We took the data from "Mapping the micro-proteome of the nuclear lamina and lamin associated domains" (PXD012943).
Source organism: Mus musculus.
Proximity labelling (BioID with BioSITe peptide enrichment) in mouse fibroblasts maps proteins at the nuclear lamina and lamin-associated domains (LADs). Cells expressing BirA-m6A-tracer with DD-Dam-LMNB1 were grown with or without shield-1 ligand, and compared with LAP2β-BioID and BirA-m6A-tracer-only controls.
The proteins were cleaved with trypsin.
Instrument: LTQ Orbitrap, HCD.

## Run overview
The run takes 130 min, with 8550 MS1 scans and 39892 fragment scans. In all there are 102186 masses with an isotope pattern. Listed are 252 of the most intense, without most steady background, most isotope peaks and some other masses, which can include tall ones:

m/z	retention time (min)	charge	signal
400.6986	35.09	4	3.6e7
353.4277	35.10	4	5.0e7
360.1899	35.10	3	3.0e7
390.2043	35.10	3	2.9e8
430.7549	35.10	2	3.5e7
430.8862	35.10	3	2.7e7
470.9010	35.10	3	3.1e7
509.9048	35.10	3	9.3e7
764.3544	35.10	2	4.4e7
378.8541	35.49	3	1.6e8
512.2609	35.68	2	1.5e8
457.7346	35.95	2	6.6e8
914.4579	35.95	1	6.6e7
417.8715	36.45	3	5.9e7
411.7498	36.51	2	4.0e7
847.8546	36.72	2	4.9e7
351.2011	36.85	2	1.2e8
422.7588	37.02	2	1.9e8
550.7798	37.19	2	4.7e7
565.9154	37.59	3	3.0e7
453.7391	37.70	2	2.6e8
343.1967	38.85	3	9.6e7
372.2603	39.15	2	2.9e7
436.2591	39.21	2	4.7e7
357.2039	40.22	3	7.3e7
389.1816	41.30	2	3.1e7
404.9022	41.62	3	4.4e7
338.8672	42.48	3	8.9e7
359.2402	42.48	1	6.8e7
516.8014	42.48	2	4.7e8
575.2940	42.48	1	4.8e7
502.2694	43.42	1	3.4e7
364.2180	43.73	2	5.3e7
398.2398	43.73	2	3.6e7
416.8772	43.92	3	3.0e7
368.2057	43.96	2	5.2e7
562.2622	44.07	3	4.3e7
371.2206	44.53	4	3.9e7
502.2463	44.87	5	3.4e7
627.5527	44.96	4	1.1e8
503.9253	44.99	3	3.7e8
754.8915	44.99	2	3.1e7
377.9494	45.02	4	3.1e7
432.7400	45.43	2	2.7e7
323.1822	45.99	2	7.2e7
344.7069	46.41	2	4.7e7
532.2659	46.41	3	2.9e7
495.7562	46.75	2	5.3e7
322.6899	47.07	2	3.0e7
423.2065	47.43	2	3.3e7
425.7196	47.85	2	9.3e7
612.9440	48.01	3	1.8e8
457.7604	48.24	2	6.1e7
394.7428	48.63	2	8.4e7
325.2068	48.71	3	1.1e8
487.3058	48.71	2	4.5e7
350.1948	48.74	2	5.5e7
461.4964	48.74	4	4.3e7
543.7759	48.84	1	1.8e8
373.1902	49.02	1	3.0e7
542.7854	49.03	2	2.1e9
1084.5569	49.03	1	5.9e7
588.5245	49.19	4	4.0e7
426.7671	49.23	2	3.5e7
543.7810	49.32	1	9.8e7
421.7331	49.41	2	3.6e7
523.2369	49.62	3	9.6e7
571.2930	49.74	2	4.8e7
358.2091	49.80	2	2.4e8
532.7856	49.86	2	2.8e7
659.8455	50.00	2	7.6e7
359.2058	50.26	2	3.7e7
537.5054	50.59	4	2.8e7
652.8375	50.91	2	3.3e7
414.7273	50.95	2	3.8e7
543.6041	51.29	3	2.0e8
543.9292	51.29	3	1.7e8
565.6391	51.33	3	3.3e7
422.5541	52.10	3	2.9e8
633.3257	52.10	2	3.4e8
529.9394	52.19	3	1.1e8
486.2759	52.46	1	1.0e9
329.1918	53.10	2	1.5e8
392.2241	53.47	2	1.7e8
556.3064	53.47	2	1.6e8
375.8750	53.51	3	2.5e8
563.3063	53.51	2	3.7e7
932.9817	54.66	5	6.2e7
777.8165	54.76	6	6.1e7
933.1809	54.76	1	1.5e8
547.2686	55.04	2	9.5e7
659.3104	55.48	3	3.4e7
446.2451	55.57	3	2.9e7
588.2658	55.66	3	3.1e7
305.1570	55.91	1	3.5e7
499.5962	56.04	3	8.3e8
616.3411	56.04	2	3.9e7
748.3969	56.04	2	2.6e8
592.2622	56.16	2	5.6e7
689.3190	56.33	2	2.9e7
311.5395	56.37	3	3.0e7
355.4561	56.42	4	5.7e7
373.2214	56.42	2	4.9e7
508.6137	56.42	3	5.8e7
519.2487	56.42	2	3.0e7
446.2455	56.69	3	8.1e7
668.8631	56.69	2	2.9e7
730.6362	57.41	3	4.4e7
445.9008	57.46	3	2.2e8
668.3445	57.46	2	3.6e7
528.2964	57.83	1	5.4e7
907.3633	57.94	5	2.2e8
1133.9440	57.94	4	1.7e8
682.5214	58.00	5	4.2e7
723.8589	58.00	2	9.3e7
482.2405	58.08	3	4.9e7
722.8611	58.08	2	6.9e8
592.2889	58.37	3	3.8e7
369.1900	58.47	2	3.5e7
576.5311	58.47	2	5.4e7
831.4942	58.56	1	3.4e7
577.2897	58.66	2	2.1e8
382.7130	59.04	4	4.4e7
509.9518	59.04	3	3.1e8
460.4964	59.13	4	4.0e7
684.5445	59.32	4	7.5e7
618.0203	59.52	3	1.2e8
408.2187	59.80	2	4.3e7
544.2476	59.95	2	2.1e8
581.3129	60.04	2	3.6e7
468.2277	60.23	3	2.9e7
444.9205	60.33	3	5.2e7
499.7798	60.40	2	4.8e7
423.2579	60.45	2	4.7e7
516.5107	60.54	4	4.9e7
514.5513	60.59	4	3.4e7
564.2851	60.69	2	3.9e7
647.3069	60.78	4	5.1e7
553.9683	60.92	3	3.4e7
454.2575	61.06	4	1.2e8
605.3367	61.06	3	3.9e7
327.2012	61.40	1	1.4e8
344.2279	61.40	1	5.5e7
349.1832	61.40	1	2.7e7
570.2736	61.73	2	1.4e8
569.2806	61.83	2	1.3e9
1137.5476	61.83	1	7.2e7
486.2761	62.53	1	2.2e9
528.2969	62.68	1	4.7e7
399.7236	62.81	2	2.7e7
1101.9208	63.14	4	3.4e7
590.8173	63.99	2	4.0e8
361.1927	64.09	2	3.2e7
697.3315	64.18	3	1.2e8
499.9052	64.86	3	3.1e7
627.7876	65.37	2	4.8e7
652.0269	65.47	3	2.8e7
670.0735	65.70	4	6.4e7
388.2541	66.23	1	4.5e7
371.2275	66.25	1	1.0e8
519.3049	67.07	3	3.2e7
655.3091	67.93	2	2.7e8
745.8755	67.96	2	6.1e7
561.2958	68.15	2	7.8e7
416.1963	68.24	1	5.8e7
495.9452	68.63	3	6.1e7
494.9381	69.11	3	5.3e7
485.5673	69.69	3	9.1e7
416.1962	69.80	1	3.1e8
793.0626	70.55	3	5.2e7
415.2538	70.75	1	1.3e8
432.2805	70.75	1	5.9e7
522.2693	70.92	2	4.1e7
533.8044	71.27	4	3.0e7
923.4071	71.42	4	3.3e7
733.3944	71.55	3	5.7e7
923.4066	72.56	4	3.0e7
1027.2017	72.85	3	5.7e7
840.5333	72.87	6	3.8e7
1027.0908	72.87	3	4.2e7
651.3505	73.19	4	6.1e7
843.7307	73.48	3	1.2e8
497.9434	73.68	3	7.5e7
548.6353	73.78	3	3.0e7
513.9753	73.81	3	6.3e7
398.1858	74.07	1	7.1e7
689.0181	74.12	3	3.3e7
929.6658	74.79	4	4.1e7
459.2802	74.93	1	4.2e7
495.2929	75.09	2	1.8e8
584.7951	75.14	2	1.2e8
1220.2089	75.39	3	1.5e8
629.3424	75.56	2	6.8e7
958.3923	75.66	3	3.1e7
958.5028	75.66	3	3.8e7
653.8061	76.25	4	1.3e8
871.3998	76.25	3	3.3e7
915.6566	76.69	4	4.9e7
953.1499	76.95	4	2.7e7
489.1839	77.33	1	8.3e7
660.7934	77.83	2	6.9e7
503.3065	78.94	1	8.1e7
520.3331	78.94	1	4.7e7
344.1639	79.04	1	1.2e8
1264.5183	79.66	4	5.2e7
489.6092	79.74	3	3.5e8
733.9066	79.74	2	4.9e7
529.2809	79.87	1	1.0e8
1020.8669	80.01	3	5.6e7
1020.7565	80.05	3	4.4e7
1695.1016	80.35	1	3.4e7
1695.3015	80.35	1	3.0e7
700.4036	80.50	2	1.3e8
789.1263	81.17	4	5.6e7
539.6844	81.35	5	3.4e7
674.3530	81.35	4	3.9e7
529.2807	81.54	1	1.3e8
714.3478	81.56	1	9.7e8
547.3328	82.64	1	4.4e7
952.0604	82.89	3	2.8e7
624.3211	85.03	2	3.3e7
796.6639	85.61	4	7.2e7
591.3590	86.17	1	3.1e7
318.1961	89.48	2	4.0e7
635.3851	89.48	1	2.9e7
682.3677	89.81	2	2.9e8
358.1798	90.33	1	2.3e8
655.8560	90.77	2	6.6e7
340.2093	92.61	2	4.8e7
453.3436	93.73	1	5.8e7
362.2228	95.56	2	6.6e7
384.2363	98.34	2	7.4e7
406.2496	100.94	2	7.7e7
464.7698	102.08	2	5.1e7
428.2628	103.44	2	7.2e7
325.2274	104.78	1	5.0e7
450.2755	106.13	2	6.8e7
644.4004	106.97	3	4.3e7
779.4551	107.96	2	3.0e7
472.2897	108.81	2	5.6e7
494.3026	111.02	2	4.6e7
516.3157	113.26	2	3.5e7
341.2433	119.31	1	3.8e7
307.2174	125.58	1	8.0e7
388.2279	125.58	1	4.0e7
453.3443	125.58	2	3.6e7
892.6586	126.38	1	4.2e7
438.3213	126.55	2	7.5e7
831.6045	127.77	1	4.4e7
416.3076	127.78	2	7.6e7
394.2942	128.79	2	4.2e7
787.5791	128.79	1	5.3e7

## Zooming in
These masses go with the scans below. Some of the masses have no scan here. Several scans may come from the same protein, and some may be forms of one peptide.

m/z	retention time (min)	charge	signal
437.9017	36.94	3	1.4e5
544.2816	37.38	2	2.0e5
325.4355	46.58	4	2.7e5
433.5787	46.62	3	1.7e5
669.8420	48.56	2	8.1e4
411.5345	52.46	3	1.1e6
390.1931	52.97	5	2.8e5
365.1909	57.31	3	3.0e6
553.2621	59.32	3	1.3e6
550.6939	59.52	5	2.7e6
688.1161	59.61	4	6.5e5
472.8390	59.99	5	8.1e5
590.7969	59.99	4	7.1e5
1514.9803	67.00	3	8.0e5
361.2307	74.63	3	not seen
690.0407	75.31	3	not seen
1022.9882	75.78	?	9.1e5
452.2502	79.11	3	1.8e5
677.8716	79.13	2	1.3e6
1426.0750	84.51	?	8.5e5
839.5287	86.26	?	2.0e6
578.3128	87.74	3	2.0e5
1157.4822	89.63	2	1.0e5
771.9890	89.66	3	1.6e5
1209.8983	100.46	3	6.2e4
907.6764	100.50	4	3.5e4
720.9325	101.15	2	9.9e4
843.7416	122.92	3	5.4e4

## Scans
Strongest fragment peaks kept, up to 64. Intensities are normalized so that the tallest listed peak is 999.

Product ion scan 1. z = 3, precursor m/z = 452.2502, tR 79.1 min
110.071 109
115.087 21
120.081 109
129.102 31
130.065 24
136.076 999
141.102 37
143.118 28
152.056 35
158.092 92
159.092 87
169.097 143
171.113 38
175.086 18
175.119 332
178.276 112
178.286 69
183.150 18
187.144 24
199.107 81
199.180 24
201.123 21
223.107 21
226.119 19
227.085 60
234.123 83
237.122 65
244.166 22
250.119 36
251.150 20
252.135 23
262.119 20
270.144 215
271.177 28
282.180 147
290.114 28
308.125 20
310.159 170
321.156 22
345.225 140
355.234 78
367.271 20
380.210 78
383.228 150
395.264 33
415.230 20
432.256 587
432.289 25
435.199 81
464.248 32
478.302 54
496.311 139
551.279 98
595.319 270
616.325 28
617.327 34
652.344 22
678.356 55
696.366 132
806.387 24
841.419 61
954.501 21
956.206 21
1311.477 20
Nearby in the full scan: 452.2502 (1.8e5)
Candidate: TPAILYTYSGLR
Confidence in the match: 99%
Competing matches: -
Annotated peaks: immonium Y (136.076) | internal-PA-28 (141.102) | y1-17 (158.092) | internal-PA (169.097) | a2 (171.113) | y1 (175.119) | b2 (199.107) | b3-18 (252.135) | b3 (270.144) | y2-17 (271.177) | internal-PAI (282.180) | internal-YSG-18 (290.114) | internal-YSG (308.125) | y3 (345.225) | a4 (355.234) | b4 (383.228) | internal-PAIL (395.264) | y4-17 (415.230) | y4 (432.256) | b5-18 (478.302) | b5 (496.311) | y5 (595.319) | y6-18 (678.356) | y6 (696.366) | y7-18 (841.419) | y8-18 (954.501)

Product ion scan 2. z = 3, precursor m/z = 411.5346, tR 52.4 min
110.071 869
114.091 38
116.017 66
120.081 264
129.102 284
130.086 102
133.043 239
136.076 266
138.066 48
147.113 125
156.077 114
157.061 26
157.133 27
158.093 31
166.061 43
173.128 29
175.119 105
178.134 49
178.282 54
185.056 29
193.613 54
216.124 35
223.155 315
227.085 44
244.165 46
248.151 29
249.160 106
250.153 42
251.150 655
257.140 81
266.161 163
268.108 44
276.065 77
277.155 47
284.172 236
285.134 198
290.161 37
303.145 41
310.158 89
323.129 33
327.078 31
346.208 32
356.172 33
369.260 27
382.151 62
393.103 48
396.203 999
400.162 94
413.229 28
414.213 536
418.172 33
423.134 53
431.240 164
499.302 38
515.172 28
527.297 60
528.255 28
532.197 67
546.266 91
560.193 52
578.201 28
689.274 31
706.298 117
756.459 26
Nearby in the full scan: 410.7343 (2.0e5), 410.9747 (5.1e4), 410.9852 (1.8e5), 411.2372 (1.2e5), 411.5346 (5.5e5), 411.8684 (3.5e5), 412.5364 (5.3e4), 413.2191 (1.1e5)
Candidate: HLYIC(+57.02)DFHK
Confidence in the match: 99%
Competing matches: -
Annotated peaks: immonium H (110.071) | immonium F (120.081) | y1-18 (129.102) | y1-17 (130.086) | immonium C(cam) (133.043) | immonium Y (136.076) | y1 (147.113) | y3^2 (216.124) | a2 (223.155) | internal-LY-28 (249.160) | b2 (251.150) | internal-FH-28 (257.140) | y2-18 (266.161) | internal-C(+57.02)D (276.065) | internal-LY (277.155) | y2 (284.172) | internal-FH (285.134) | b3-18 (396.203) | internal-DFH (400.162) | y3-18 (413.229) | b3 (414.213) | internal-C(+57.02)DF (423.134) | y3 (431.240) | a4 (499.302) | b4 (527.297) | y4-18 (528.255) | y4 (546.266) | internal-C(+57.02)DFH (560.193) | y5-17 (689.274) | y5 (706.298)

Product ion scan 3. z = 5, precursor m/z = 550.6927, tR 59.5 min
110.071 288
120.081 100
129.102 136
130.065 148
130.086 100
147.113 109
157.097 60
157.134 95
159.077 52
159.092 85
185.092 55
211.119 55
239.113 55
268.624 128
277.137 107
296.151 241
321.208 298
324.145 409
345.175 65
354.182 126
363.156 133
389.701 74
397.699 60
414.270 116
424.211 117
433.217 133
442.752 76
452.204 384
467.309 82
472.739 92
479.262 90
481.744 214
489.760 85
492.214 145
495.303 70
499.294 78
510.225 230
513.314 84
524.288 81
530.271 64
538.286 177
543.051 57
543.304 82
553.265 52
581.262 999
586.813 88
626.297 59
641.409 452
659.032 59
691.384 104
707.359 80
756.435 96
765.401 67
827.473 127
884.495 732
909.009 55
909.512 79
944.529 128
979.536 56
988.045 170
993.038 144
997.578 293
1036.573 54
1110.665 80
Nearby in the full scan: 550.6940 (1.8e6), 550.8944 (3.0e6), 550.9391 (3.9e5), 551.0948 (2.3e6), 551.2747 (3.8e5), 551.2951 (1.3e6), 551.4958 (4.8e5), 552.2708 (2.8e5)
Candidate: HWWAPPSASARPHSALLGADARPGLK
Confidence in the match: 99%
Competing matches: -
Annotated peaks: immonium H (110.071) | y1-18 (129.102) | y1-17 (130.086) | y1 (147.113) | internal-PS-28 (157.097) | internal-SA (159.077) | immonium W (159.092) | internal-PS (185.092) | a2 (296.151) | y6^2 (321.208) | b2 (324.145) | y4 (414.270) | y9^2 (442.752) | b3-18 (492.214) | y10^2 (499.294) | b3 (510.225) | a4 (553.265) | b4 (581.262) | y6 (641.409) | y20^3 (659.032) | y21^3 (691.384) | y7 (756.435) | y8 (827.473) | y9 (884.495) | y18^2 (909.009) | y18^2 iso1 (909.512) | y19^2 (944.529) | y20-17^2 (979.536) | y20^2 (988.045) | y10 (997.578) | y21^2 (1036.573) | y11 (1110.665)

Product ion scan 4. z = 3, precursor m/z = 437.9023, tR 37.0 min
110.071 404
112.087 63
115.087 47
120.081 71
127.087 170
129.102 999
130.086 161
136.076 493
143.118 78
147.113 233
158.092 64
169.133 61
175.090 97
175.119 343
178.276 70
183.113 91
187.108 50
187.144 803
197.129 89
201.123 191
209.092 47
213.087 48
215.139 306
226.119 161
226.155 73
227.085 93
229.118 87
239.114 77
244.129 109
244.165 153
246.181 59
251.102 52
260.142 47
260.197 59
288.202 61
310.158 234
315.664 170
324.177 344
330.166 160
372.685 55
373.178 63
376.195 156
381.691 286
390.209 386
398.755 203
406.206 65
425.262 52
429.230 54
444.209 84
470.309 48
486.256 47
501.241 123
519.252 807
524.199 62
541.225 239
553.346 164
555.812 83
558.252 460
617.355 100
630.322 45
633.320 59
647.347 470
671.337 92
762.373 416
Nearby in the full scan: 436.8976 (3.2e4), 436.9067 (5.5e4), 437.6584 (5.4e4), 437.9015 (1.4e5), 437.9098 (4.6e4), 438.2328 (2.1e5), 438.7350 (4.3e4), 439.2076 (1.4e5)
Candidate: AMKEHK(+226.08)TIK
Confidence in the match: 25%
Competing matches: -
Annotated peaks: immonium H (110.071) | y1-18 (129.102) | y1-17 (130.086) | y1 (147.113) | a2 (175.090) | y2 (260.197)

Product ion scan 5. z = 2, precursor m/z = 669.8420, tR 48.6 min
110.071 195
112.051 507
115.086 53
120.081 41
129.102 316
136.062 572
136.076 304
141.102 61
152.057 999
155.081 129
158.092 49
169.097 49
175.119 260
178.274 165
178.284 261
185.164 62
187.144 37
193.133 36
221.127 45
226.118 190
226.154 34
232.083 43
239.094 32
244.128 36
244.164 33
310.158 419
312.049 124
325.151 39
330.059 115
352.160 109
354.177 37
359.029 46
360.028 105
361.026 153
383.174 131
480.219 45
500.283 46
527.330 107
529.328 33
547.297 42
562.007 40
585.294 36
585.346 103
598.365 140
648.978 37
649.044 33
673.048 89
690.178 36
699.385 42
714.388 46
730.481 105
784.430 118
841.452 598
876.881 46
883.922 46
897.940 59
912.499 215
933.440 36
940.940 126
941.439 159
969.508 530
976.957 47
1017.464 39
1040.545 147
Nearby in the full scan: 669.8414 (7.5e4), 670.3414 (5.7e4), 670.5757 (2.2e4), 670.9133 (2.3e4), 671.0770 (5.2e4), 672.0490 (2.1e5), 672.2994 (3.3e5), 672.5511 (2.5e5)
Candidate: GSGPAGAGGEAPAALR
Confidence in the match: 99%
Competing matches: -
Annotated peaks: y1-17 (158.092) | y1 (175.119) | internal-GPA (226.118) | b5-18 (352.160) | internal-PAGAG (354.177) | b7-18 (480.219) | y5 (527.330) | y6 (598.365) | y8 (784.430) | y9 (841.452) | y11 (969.508) | y12 (1040.545)

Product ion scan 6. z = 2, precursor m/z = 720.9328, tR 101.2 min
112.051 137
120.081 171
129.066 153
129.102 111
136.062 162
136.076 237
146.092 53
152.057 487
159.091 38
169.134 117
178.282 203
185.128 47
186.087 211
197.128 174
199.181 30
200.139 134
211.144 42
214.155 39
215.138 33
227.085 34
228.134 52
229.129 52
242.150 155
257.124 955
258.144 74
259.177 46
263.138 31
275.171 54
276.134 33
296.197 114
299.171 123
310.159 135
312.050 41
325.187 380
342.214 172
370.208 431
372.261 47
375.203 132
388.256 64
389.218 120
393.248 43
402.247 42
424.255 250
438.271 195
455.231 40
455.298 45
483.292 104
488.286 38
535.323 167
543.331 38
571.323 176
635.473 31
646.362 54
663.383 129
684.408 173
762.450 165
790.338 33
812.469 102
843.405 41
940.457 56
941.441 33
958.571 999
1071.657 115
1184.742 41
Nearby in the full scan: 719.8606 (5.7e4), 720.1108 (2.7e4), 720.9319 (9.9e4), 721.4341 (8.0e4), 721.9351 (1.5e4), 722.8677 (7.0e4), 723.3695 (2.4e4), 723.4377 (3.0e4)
Candidate: AGQLLPVVQFLQK
Confidence in the match: 99%
Competing matches: -
Annotated peaks: immonium F (120.081) | b2 (129.066) | y1-18 (129.102) | internal-PV-28 (169.134) | internal-GQ (186.087) | internal-PV (197.128) | internal-VQ-28 (200.139) | internal-LP (211.144) | internal-QL-28 (214.155) | internal-VQ (228.134) | a3 (229.129) | internal-QL (242.150) | b3 (257.124) | y2-17 (258.144) | y2 (275.171) | internal-QF (276.134) | internal-PVV (296.197) | internal-GQL (299.171) | a4 (342.214) | b4 (370.208) | internal-VQF (375.203) | y3 (388.256) | internal-QFL (389.218) | internal-PVVQ (424.255) | a5 (455.298) | b5 (483.292) | internal-VQFL (488.286) | y4 (535.323) | internal-PVVQF (571.323) | y5-17 (646.362) | y5 (663.383) | internal-PVVQFL (684.408) | y6 (762.450) | y8 (958.571) | y9 (1071.657) | y10 (1184.742)

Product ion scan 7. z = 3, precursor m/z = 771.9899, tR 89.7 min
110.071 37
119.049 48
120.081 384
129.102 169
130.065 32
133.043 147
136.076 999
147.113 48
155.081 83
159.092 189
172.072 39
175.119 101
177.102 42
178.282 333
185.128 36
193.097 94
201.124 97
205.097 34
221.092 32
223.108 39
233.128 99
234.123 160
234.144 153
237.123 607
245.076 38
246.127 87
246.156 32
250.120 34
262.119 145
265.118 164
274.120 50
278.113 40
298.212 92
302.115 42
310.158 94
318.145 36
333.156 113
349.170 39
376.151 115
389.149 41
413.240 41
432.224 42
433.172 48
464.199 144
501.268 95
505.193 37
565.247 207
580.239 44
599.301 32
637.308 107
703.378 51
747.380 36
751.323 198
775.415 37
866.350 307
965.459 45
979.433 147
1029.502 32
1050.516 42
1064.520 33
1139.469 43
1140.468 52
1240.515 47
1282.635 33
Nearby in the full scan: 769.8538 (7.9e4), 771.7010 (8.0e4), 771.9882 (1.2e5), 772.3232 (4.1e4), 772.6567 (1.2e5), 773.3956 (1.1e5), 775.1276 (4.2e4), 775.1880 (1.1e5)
Candidate: TYFGPYDETTC(+57.02)IDWTDDSK
Confidence in the match: 99%
Competing matches: -
Annotated peaks: immonium F (120.081) | y1-18 (129.102) | immonium C(cam) (133.043) | immonium Y (136.076) | y1 (147.113) | internal-GP (155.081) | immonium W (159.092) | internal-FG-28 (177.102) | internal-FG (205.097) | y2 (234.144) | a2 (237.123) | internal-DE (245.076) | b2 (265.118) | y5-18^2 (274.120) | internal-DW (302.115) | internal-GPY (318.145) | y3 (349.170) | internal-PYD (376.151) | internal-C(+57.02)ID (389.149) | internal-GPYD (433.172) | y4 (464.199) | internal-PYDE (505.193) | y5 (565.247) | y6 (751.323) | y7 (866.350) | y8 (979.433) | y9 (1139.469) | y9 iso1 (1140.468) | y10 (1240.515)

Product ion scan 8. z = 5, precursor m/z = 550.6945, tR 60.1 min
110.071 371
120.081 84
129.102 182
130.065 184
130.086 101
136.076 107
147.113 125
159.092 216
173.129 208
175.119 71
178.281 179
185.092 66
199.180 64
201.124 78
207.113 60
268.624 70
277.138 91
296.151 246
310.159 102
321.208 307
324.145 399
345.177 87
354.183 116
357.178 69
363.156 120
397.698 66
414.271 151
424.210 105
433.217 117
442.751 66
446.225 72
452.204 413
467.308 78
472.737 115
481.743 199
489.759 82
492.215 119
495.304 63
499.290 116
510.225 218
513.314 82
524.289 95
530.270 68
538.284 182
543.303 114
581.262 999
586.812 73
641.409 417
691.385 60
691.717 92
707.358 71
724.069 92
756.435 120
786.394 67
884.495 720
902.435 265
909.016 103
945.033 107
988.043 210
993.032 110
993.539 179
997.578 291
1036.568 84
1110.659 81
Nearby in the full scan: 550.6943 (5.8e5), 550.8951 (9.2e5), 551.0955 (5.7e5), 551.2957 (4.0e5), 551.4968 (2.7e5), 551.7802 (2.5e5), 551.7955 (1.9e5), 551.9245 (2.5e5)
Same precursor as scan 3. Recurring here: scan 3's y9^2, y10, y10^2, y11, y18^2, y20^2, y21^2 and y21^3.
Candidate: HWWAPPSASARPHSALLGADARPGLK
Confidence in the match: 99%
Competing matches: -
Annotated peaks: immonium H (110.071) | y1-18 (129.102) | y1-17 (130.086) | y1 (147.113) | immonium W (159.092) | internal-PS (185.092) | a2 (296.151) | y6^2 (321.208) | b2 (324.145) | internal-LGAD (357.178) | y4 (414.271) | y9^2 (442.751) | b3-18 (492.215) | y10^2 (499.290) | b3 (510.225) | b4 (581.262) | y6 (641.409) | y21^3 (691.385) | y21^3 iso1 (691.717) | y7 (756.435) | y9 (884.495) | y18^2 (909.016) | y20^2 (988.043) | y10 (997.578) | y21^2 (1036.568) | y11 (1110.659)

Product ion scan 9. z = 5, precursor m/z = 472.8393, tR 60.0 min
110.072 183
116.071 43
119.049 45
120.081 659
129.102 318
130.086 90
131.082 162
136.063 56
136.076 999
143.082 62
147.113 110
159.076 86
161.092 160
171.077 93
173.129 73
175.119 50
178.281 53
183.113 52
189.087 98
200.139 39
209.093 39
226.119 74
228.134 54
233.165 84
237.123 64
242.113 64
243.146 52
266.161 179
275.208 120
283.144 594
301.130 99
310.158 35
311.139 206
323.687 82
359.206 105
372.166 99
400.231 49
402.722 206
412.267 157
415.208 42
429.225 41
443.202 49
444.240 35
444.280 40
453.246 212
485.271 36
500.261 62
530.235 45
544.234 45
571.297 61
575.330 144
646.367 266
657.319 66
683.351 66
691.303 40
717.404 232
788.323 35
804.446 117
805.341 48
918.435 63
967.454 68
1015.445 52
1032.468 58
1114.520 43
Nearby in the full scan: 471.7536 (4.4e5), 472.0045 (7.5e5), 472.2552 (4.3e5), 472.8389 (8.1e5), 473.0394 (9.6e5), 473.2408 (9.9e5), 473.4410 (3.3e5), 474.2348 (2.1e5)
Candidate: YFLNKEGDFNNLTSAAYHKK
Confidence in the match: 99%
Competing matches: -
Annotated peaks: immonium H (110.072) | immonium F (120.081) | y1-18 (129.102) | y1-17 (130.086) | internal-SA-28 (131.082) | immonium Y (136.076) | internal-AA (143.082) | y1 (147.113) | internal-SA (159.076) | internal-TS-28 (161.092) | internal-TS-18 (171.077) | internal-TS (189.087) | internal-LN-28 (200.139) | internal-LN (228.134) | internal-NK (243.146) | internal-HK (266.161) | y2 (275.208) | a2 (283.144) | internal-YH (301.130) | b2 (311.139) | y5^2 (323.687) | y6^2 (359.206) | internal-AYH (372.166) | y7^2 (402.722) | y3 (412.267) | internal-YHK (429.225) | internal-AAYH (443.202) | y8-18^2 (444.240) | y8^2 (453.246) | internal-LNKE (485.271) | internal-AYHK (500.261) | y4 (575.330) | y5 (646.367) | y6 (717.404) | b8 (967.454) | b9 (1114.520)

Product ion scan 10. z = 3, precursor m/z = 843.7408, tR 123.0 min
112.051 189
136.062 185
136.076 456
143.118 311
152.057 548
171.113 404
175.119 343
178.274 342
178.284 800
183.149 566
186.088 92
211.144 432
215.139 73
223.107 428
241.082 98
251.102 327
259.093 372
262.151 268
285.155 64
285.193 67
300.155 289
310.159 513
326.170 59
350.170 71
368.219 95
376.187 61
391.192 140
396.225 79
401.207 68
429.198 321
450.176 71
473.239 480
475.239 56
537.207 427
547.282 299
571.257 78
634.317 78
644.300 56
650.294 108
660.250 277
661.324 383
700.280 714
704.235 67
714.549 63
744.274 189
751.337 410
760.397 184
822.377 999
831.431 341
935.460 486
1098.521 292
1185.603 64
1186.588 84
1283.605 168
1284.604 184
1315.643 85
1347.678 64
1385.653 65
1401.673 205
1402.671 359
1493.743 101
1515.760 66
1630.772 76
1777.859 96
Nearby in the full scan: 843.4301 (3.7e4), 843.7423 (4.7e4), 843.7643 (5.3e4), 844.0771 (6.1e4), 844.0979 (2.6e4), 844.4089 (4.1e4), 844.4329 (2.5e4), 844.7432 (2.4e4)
Candidate: SYVQGVTWDPLGQYIATLSC(+57.02)DR
Confidence in the match: 99%
Competing matches: -
Annotated peaks: immonium Y (136.076) | y1 (175.119) | a2 (223.107) | b2 (251.102) | internal-VQG (285.155) | internal-DPL (326.170) | b3 (350.170) | internal-PLGQ (396.225) | y3 (450.176) | y4 (537.207) | b6 (634.317) | y5 (650.294) | y6 (751.337) | y7 (822.377) | y8 (935.460) | y9 (1098.521) | y11 (1283.605) | y11 iso1 (1284.604) | y13 (1493.743)

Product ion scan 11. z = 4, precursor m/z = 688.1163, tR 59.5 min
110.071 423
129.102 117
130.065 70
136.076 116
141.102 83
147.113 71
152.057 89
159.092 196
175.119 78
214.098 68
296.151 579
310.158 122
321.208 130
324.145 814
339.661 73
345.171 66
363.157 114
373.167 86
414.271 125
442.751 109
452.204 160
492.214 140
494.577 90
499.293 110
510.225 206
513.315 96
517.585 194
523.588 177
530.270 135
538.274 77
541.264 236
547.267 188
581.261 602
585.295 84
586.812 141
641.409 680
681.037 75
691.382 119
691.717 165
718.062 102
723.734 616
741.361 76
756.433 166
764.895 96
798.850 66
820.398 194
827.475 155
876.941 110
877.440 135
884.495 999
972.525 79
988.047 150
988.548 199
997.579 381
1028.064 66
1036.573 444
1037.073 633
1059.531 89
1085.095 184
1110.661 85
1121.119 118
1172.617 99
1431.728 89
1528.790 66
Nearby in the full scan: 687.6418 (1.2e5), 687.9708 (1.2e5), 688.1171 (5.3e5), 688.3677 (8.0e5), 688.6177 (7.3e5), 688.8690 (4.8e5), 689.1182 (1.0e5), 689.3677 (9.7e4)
The same neutral mass as scan 8, in a different charge state. Recurring here: that scan's y9, y9^2, y10, y10^2, y11, y20^2, y21^2 and y21^3.
Candidate: HWWAPPSASARPHSALLGADARPGLK
Confidence in the match: 99%
Competing matches: -
Annotated peaks: immonium H (110.071) | y1-18 (129.102) | y1 (147.113) | immonium W (159.092) | a2 (296.151) | y6^2 (321.208) | b2 (324.145) | b5^2 (339.661) | internal-WW-28 (345.171) | internal-WW (373.167) | y4 (414.271) | y9^2 (442.751) | b3-18 (492.214) | b13^3 (494.577) | y10^2 (499.293) | b3 (510.225) | b14^3 (523.588) | b15^3 (547.267) | b4 (581.261) | y6 (641.409) | y21^3 (691.382) | y21^3 iso1 (691.717) | y22^3 (723.734) | b13^2 (741.361) | y7 (756.433) | b15^2 (820.398) | y8 (827.475) | b16^2 (876.941) | b16^2 iso1 (877.440) | y9 (884.495) | y20^2 (988.047) | y20^2 iso1 (988.548) | y10 (997.579) | y21-17^2 (1028.064) | y21^2 (1036.573) | y21^2 iso1 (1037.073) | y22^2 (1085.095) | y11 (1110.661)

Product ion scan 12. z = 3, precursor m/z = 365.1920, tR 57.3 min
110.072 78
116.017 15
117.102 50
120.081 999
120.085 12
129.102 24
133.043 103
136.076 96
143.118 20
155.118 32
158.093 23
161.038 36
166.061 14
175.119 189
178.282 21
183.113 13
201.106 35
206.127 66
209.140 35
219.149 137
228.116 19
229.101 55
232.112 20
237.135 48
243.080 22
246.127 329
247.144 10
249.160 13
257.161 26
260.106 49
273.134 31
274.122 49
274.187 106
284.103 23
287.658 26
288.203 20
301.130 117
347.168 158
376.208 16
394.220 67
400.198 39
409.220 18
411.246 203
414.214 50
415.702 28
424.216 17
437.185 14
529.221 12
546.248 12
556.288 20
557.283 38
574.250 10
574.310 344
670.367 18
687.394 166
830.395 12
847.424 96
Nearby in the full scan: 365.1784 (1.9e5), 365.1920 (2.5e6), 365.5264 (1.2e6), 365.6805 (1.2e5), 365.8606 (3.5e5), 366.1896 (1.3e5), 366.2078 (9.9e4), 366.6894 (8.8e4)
Candidate: FVC(+57.02)LYHVR
Confidence in the match: 99%
Competing matches: -
Annotated peaks: immonium H (110.072) | immonium F (120.081) | immonium C(cam) (133.043) | immonium Y (136.076) | y1-17 (158.093) | y1 (175.119) | y3^2 (206.127) | internal-HV-28 (209.140) | a2 (219.149) | internal-VC(+57.02)-28 (232.112) | internal-HV (237.135) | internal-C(+57.02)L-28 (246.127) | b2 (247.144) | y2-17 (257.161) | internal-VC(+57.02) (260.106) | internal-YH-28 (273.134) | internal-C(+57.02)L (274.122) | y2 (274.187) | y4^2 (287.658) | internal-YH (301.130) | y3-17 (394.220) | internal-YHV (400.198) | y3 (411.246) | internal-LYH (414.214) | y6-17^2 (415.702) | y6^2 (424.216) | internal-C(+57.02)LY (437.185) | y4-17 (557.283) | y4 (574.310) | y5-17 (670.367) | y5 (687.394) | y6-17 (830.395) | y6 (847.424)

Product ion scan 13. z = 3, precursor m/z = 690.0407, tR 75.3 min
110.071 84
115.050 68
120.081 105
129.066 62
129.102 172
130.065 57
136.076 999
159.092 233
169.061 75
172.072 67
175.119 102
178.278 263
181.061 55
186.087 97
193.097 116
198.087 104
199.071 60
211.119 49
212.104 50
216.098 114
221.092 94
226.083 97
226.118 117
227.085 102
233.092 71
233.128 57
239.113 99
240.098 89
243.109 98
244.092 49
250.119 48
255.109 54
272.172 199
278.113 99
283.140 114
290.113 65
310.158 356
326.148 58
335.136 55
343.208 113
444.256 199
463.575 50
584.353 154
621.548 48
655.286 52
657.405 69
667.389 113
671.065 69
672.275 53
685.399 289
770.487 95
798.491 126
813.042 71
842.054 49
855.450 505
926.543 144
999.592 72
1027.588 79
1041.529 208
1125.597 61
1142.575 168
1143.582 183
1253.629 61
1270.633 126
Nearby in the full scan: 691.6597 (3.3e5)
Candidate: RVTLNTLQTWGK(+226.08)TAPR
Confidence in the match: 90%
Competing matches: -
Annotated peaks: b2-17^2 (120.081) | immonium W (159.092) | y1 (175.119) | y2 (272.172) | y3 (343.208) | y4 (444.256) | b5 (584.353) | a6 (657.405) | b6-18 (667.389) | b6 (685.399) | a7 (770.487) | b7 (798.491) | y6 (855.450) | b8 (926.543) | a9 (999.592) | b9 (1027.588) | y7 (1041.529) | y8 (1142.575) | y8 iso1 (1143.582) | y9 (1270.633)

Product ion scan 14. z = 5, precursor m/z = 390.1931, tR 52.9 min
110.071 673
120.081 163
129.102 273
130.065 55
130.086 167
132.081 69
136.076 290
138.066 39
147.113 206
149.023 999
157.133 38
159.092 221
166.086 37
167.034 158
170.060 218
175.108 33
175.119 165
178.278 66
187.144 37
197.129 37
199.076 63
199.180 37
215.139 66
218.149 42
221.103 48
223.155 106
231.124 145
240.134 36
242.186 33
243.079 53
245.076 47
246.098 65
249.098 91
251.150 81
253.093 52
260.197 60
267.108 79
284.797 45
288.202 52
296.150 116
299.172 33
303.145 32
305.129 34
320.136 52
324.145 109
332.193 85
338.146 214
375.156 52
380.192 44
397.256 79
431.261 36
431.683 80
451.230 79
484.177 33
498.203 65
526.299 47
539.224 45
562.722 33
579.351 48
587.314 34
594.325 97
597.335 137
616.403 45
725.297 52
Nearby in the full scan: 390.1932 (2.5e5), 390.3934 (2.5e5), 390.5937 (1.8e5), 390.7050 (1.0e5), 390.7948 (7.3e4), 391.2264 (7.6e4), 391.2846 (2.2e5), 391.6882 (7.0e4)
Candidate: HWC(+57.02)MKHDELLAEHIK
Confidence in the match: 99%
Competing matches: -
Annotated peaks: immonium H (110.071) | y1-18 (129.102) | y1-17 (130.086) | y1 (147.113) | immonium W (159.092) | y2-18 (242.186) | y2 (260.197) | a2 (296.150) | y5^2 (299.172) | internal-AEH-18 (320.136) | b2 (324.145) | internal-AEH (338.146) | internal-EHI (380.192) | y3 (397.256) | b6-18^2 (431.683) | internal-LAEH (451.230) | b3 (484.177) | b7^2 (498.203) | y4 (526.299) | b8^2 (562.722) | y5 (597.335) | b5-18 (725.297)

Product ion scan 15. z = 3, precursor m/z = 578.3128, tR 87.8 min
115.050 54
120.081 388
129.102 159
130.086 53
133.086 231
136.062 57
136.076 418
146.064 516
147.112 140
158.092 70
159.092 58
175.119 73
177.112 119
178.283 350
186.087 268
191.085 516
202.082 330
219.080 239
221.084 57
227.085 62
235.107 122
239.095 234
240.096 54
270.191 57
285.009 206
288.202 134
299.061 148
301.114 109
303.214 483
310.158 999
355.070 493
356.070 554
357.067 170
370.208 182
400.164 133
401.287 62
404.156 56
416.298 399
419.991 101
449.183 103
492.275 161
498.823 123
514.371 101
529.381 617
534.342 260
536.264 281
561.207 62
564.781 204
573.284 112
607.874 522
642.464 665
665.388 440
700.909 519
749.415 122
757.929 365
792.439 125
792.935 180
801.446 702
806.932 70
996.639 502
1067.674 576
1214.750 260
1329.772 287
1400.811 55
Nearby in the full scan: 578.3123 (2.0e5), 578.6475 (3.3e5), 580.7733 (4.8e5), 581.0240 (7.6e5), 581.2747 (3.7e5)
Candidate: MSNADFAK(+226.08)LLLRK
Confidence in the match: 90%
Competing matches: -
Annotated peaks: immonium F (120.081) | y1-18 (129.102) | y1-17 (130.086) | y1 (147.112) | internal-NA-28 (158.092) | internal-NA (186.087) | a2 (191.085) | internal-SN (202.082) | b2 (219.080) | internal-LR (270.191) | internal-NAD (301.114) | y2 (303.214) | b4 (404.156) | y3 (416.298) | y6^2 (498.823) | y4 (529.381) | y7^2 (534.342) | internal-FAK(+226.08) (573.284) | y8^2 (607.874) | y5 (642.464) | y9^2 (665.388) | y10^2 (700.909) | y11-17^2 (749.415) | y11^2 (757.929) | y12-18^2 (792.439) | y12-17^2 (792.935) | y12^2 (801.446) | y6 (996.639) | y7 (1067.674) | y8 (1214.750) | y9 (1329.772) | y10 (1400.811)

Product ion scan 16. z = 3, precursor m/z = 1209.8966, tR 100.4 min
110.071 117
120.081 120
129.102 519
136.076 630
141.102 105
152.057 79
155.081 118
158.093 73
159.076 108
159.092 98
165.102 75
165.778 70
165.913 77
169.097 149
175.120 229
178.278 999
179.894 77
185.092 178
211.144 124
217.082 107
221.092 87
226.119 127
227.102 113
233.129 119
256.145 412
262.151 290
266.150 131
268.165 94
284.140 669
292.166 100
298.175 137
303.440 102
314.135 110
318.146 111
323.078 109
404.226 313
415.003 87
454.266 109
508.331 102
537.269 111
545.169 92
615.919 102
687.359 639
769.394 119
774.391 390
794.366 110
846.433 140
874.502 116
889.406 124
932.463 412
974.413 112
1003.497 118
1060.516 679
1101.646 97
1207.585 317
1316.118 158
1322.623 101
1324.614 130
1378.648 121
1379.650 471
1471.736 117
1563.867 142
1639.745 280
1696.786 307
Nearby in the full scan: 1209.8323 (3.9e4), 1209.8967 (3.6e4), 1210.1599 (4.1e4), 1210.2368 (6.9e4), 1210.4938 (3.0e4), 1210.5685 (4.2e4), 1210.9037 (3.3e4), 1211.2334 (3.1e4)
Candidate: SEPWPLSPSPPAPSAASDASGPYGNFGASASPWAASR
Confidence in the match: 90%
Competing matches: -
Annotated peaks: immonium F (120.081) | immonium Y (136.076) | y1-17 (158.093) | immonium W (159.092) | y1 (175.120) | b2 (217.082) | y2 (262.151) | internal-PPA (266.150) | internal-PLS (298.175) | b3 (314.135) | internal-GPY (318.146) | y4 (404.226) | y6 (687.359) | y7 (774.391) | y9 (932.463) | y10 (1003.497) | y11 (1060.516) | y12 (1207.585) | y14 (1378.648)

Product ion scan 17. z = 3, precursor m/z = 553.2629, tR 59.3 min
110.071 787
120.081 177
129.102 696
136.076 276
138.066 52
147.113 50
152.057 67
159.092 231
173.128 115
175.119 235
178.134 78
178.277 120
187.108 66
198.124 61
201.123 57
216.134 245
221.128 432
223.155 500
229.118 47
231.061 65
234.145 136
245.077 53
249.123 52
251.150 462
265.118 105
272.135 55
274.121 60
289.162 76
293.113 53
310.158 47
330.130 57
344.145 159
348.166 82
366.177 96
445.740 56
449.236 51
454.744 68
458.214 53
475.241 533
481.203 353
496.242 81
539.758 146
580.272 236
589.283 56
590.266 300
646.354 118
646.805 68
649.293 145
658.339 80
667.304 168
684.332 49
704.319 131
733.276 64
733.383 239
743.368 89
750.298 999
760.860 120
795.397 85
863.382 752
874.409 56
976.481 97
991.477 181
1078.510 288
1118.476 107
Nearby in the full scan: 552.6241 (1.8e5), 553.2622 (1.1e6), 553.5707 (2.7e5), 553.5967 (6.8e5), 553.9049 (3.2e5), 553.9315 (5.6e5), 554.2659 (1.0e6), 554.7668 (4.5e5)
Candidate: HLDDVSKLC(+57.02)DWNR
Confidence in the match: 99%
Competing matches: -
Annotated peaks: immonium H (110.071) | immonium W (159.092) | y1 (175.119) | internal-VS (187.108) | internal-SK-18 (198.124) | internal-LD-28 (201.123) | internal-SK (216.134) | a2 (223.155) | internal-LD (229.118) | internal-DD (231.061) | b2 (251.150) | y2-17 (272.135) | internal-LC(+57.02) (274.121) | y2 (289.162) | internal-DDV (330.130) | internal-LDD (344.145) | b3-18 (348.166) | b3 (366.177) | b8-18^2 (445.740) | b8^2 (454.744) | y3-17 (458.214) | y3 (475.241) | b4 (481.203) | y7^2 (496.242) | y8^2 (539.758) | b5 (580.272) | y4 (590.266) | y10^2 (646.805) | b6-18 (649.293) | b6 (667.304) | y11^2 (704.319) | y5-17 (733.276) | y5 (750.298) | y12^2 (760.860) | b7 (795.397) | y6 (863.382) | y7 (991.477) | y8 (1078.510)

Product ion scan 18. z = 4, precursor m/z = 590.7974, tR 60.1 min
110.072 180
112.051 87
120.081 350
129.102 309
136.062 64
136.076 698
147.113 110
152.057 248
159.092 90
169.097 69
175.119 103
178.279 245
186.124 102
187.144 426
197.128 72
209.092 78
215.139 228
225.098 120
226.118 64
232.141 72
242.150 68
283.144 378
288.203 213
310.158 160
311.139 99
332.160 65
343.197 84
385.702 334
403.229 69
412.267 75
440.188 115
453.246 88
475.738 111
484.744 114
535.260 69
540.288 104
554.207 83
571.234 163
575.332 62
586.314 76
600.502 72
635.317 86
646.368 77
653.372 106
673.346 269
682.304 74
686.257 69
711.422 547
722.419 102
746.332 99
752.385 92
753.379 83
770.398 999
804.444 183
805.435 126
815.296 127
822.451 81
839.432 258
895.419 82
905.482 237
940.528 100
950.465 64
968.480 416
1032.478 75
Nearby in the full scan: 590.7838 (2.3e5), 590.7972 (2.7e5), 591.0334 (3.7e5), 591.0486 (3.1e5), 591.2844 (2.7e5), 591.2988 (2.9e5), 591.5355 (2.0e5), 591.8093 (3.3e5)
Same neutral mass as scan 9, at another charge and at about the same time. Shared peaks include that scan's b2, y1, y3, y4, y5 and y8^2.
Candidate: YFLNKEGDFNNLTSAAYHKK
Confidence in the match: 90%
Competing matches: -
Annotated peaks: immonium H (110.072) | immonium F (120.081) | y1-18 (129.102) | immonium Y (136.076) | y1 (147.113) | a2 (283.144) | b2 (311.139) | y3 (412.267) | y8^2 (453.246) | y4 (575.332) | y5 (646.368) | y7 (804.444) | y8 (905.482)

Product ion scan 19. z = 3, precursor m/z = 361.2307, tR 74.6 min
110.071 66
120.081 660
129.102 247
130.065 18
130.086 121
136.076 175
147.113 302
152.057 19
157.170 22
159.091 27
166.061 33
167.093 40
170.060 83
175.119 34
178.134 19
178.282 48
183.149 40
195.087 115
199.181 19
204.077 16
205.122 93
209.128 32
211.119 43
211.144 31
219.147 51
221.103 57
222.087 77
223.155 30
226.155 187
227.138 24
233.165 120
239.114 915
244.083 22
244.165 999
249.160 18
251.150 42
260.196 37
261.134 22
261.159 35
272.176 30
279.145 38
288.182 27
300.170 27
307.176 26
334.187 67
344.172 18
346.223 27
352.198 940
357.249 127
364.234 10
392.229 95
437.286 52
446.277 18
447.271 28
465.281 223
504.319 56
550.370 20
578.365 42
Candidate: THILLFLPK
Confidence in the match: 99%
Competing matches: -
Annotated peaks: immonium H (110.071) | immonium F (120.081) | y1-18 (129.102) | y1-17 (130.086) | y1 (147.113) | internal-LP-28 (183.149) | a2 (211.119) | internal-LP (211.144) | b2-18 (221.103) | internal-HI-28 (223.155) | y2-18 (226.155) | y2-17 (227.138) | internal-LF-28 (233.165) | b2 (239.114) | y2 (244.165) | internal-HI (251.150) | internal-LF (261.159) | b3-18 (334.187) | b3 (352.198) | y3 (357.249) | internal-HIL (364.234) | a4 (437.286) | b4-18 (447.271) | b4 (465.281) | y4 (504.319) | a5 (550.370) | b5 (578.365)

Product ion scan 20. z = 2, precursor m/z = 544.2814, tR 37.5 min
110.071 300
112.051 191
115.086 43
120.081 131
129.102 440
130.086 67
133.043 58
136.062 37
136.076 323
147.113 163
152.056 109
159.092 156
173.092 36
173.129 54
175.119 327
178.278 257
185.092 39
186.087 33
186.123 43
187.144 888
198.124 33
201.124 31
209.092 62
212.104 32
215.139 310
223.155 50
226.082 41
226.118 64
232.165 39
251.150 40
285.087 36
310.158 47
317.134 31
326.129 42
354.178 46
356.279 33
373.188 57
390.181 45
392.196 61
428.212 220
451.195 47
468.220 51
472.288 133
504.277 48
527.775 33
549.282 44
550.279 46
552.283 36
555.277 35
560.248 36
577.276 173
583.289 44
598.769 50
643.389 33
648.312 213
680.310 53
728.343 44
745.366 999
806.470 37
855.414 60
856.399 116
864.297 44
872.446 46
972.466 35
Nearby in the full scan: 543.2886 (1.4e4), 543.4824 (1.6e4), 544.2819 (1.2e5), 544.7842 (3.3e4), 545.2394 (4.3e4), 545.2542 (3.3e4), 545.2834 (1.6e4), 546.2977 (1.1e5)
Candidate: TLQPAGQNMK
Confidence in the match: 99%
Competing matches: -
Annotated peaks: y1-18 (129.102) | y1-17 (130.086) | y1 (147.113) | internal-GQ (186.087) | a2 (187.144) | internal-QP-28 (198.124) | b2 (215.139) | internal-QP (226.118) | internal-QPAG (354.178) | y7^2 (373.188) | y3 (392.196) | internal-PAGQN (468.220) | y5-17 (560.248) | y5 (577.276) | y6 (648.312) | y7-17 (728.343) | y7 (745.366) | y8-17 (856.399)

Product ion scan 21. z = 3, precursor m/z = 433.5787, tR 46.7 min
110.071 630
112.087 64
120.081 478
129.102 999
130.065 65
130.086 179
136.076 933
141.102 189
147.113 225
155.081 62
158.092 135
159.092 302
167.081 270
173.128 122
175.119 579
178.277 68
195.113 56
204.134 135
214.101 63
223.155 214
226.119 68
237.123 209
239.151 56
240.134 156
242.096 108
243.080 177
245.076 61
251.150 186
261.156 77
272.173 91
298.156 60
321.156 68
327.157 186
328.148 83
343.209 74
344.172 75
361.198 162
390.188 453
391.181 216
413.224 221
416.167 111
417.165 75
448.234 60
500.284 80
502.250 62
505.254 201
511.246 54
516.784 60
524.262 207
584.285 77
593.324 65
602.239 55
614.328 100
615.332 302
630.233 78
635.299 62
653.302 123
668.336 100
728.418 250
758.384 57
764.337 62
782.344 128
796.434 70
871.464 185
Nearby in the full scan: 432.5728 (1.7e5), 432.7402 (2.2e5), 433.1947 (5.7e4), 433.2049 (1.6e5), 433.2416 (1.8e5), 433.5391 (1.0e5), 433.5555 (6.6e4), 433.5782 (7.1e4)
Candidate: IWKLERGPDGK
Confidence in the match: 90%
Competing matches: -
Annotated peaks: immonium R-17 (112.087) | y1-18 (129.102) | y1-17 (130.086) | y1 (147.113) | immonium W (159.092) | y2 (204.134) | y5^2 (237.123) | a2 (272.173) | y9^2 (500.284) | y10^2 (593.324) | y7 (758.384) | y8 (871.464)

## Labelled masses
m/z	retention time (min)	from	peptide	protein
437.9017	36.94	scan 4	AMKEHK(+226.08)TIK (only a guess)	Cenpv, if the peptide is right
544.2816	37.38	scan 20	TLQPAGQNMK	Chaf1b
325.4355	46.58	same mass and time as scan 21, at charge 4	IWKLERGPDGK	Chaf1b
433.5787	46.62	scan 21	IWKLERGPDGK	Chaf1b
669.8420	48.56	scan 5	GSGPAGAGGEAPAALR	Exosc6
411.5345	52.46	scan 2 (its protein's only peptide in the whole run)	HLYIC(+57.02)DFHK	Sap30l (rests on one peptide)
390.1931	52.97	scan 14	HWC(+57.02)MKHDELLAEHIK	Ints3
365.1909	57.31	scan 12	FVC(+57.02)LYHVR	Pwp2
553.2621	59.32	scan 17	HLDDVSKLC(+57.02)DWNR	Pwp2
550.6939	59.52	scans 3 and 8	HWWAPPSASARPHSALLGADARPGLK	Lemd2
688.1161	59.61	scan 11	HWWAPPSASARPHSALLGADARPGLK	Lemd2
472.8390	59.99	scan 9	YFLNKEGDFNNLTSAAYHKK	Pwp2
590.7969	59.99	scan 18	YFLNKEGDFNNLTSAAYHKK	Pwp2
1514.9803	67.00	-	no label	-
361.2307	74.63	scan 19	THILLFLPK	P4hb
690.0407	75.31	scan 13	RVTLNTLQTWGK(+226.08)TAPR	Chaf1b
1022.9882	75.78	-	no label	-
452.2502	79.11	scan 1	TPAILYTYSGLR	Cpsf7
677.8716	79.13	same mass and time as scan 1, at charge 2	TPAILYTYSGLR	Cpsf7
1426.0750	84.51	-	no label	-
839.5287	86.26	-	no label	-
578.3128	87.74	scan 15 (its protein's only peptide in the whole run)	MSNADFAK(+226.08)LLLRK	Sart3 (rests on one peptide)
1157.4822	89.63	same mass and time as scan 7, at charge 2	TYFGPYDETTC(+57.02)IDWTDDSK	Pwp2
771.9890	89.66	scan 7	TYFGPYDETTC(+57.02)IDWTDDSK	Pwp2
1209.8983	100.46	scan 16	SEPWPLSPSPPAPSAASDASGPYGNFGASASPWAASR	Lemd2
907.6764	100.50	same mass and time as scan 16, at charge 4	SEPWPLSPSPPAPSAASDASGPYGNFGASASPWAASR	Lemd2
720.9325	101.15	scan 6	AGQLLPVVQFLQK	Pwp2
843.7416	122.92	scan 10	SYVQGVTWDPLGQYIATLSC(+57.02)DR	Chaf1b

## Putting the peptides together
- Scans 3, 8, 11 and 16: 2 peptides of LEM domain-containing protein 2 (Lemd2, Q6DVA0). These scans cover residues 91-127 and 169-194 of its 511 residues.
- Scans 6, 7, 9, 12, 17 and 18: 5 peptides of Periodic tryptophan protein 2 homolog (Pwp2, Q8BU03). These scans cover residues 139-157, 280-299, 628-635, 838-850 and 855-867 of its 919 residues.
- Scans 10, 13, 20 and 21: 4 peptides of Chromatin assembly factor 1 subunit B (Chaf1b, Q9D0N7). These scans cover residues 43-53, 172-193, 475-484 and 490-505 of its 572 residues.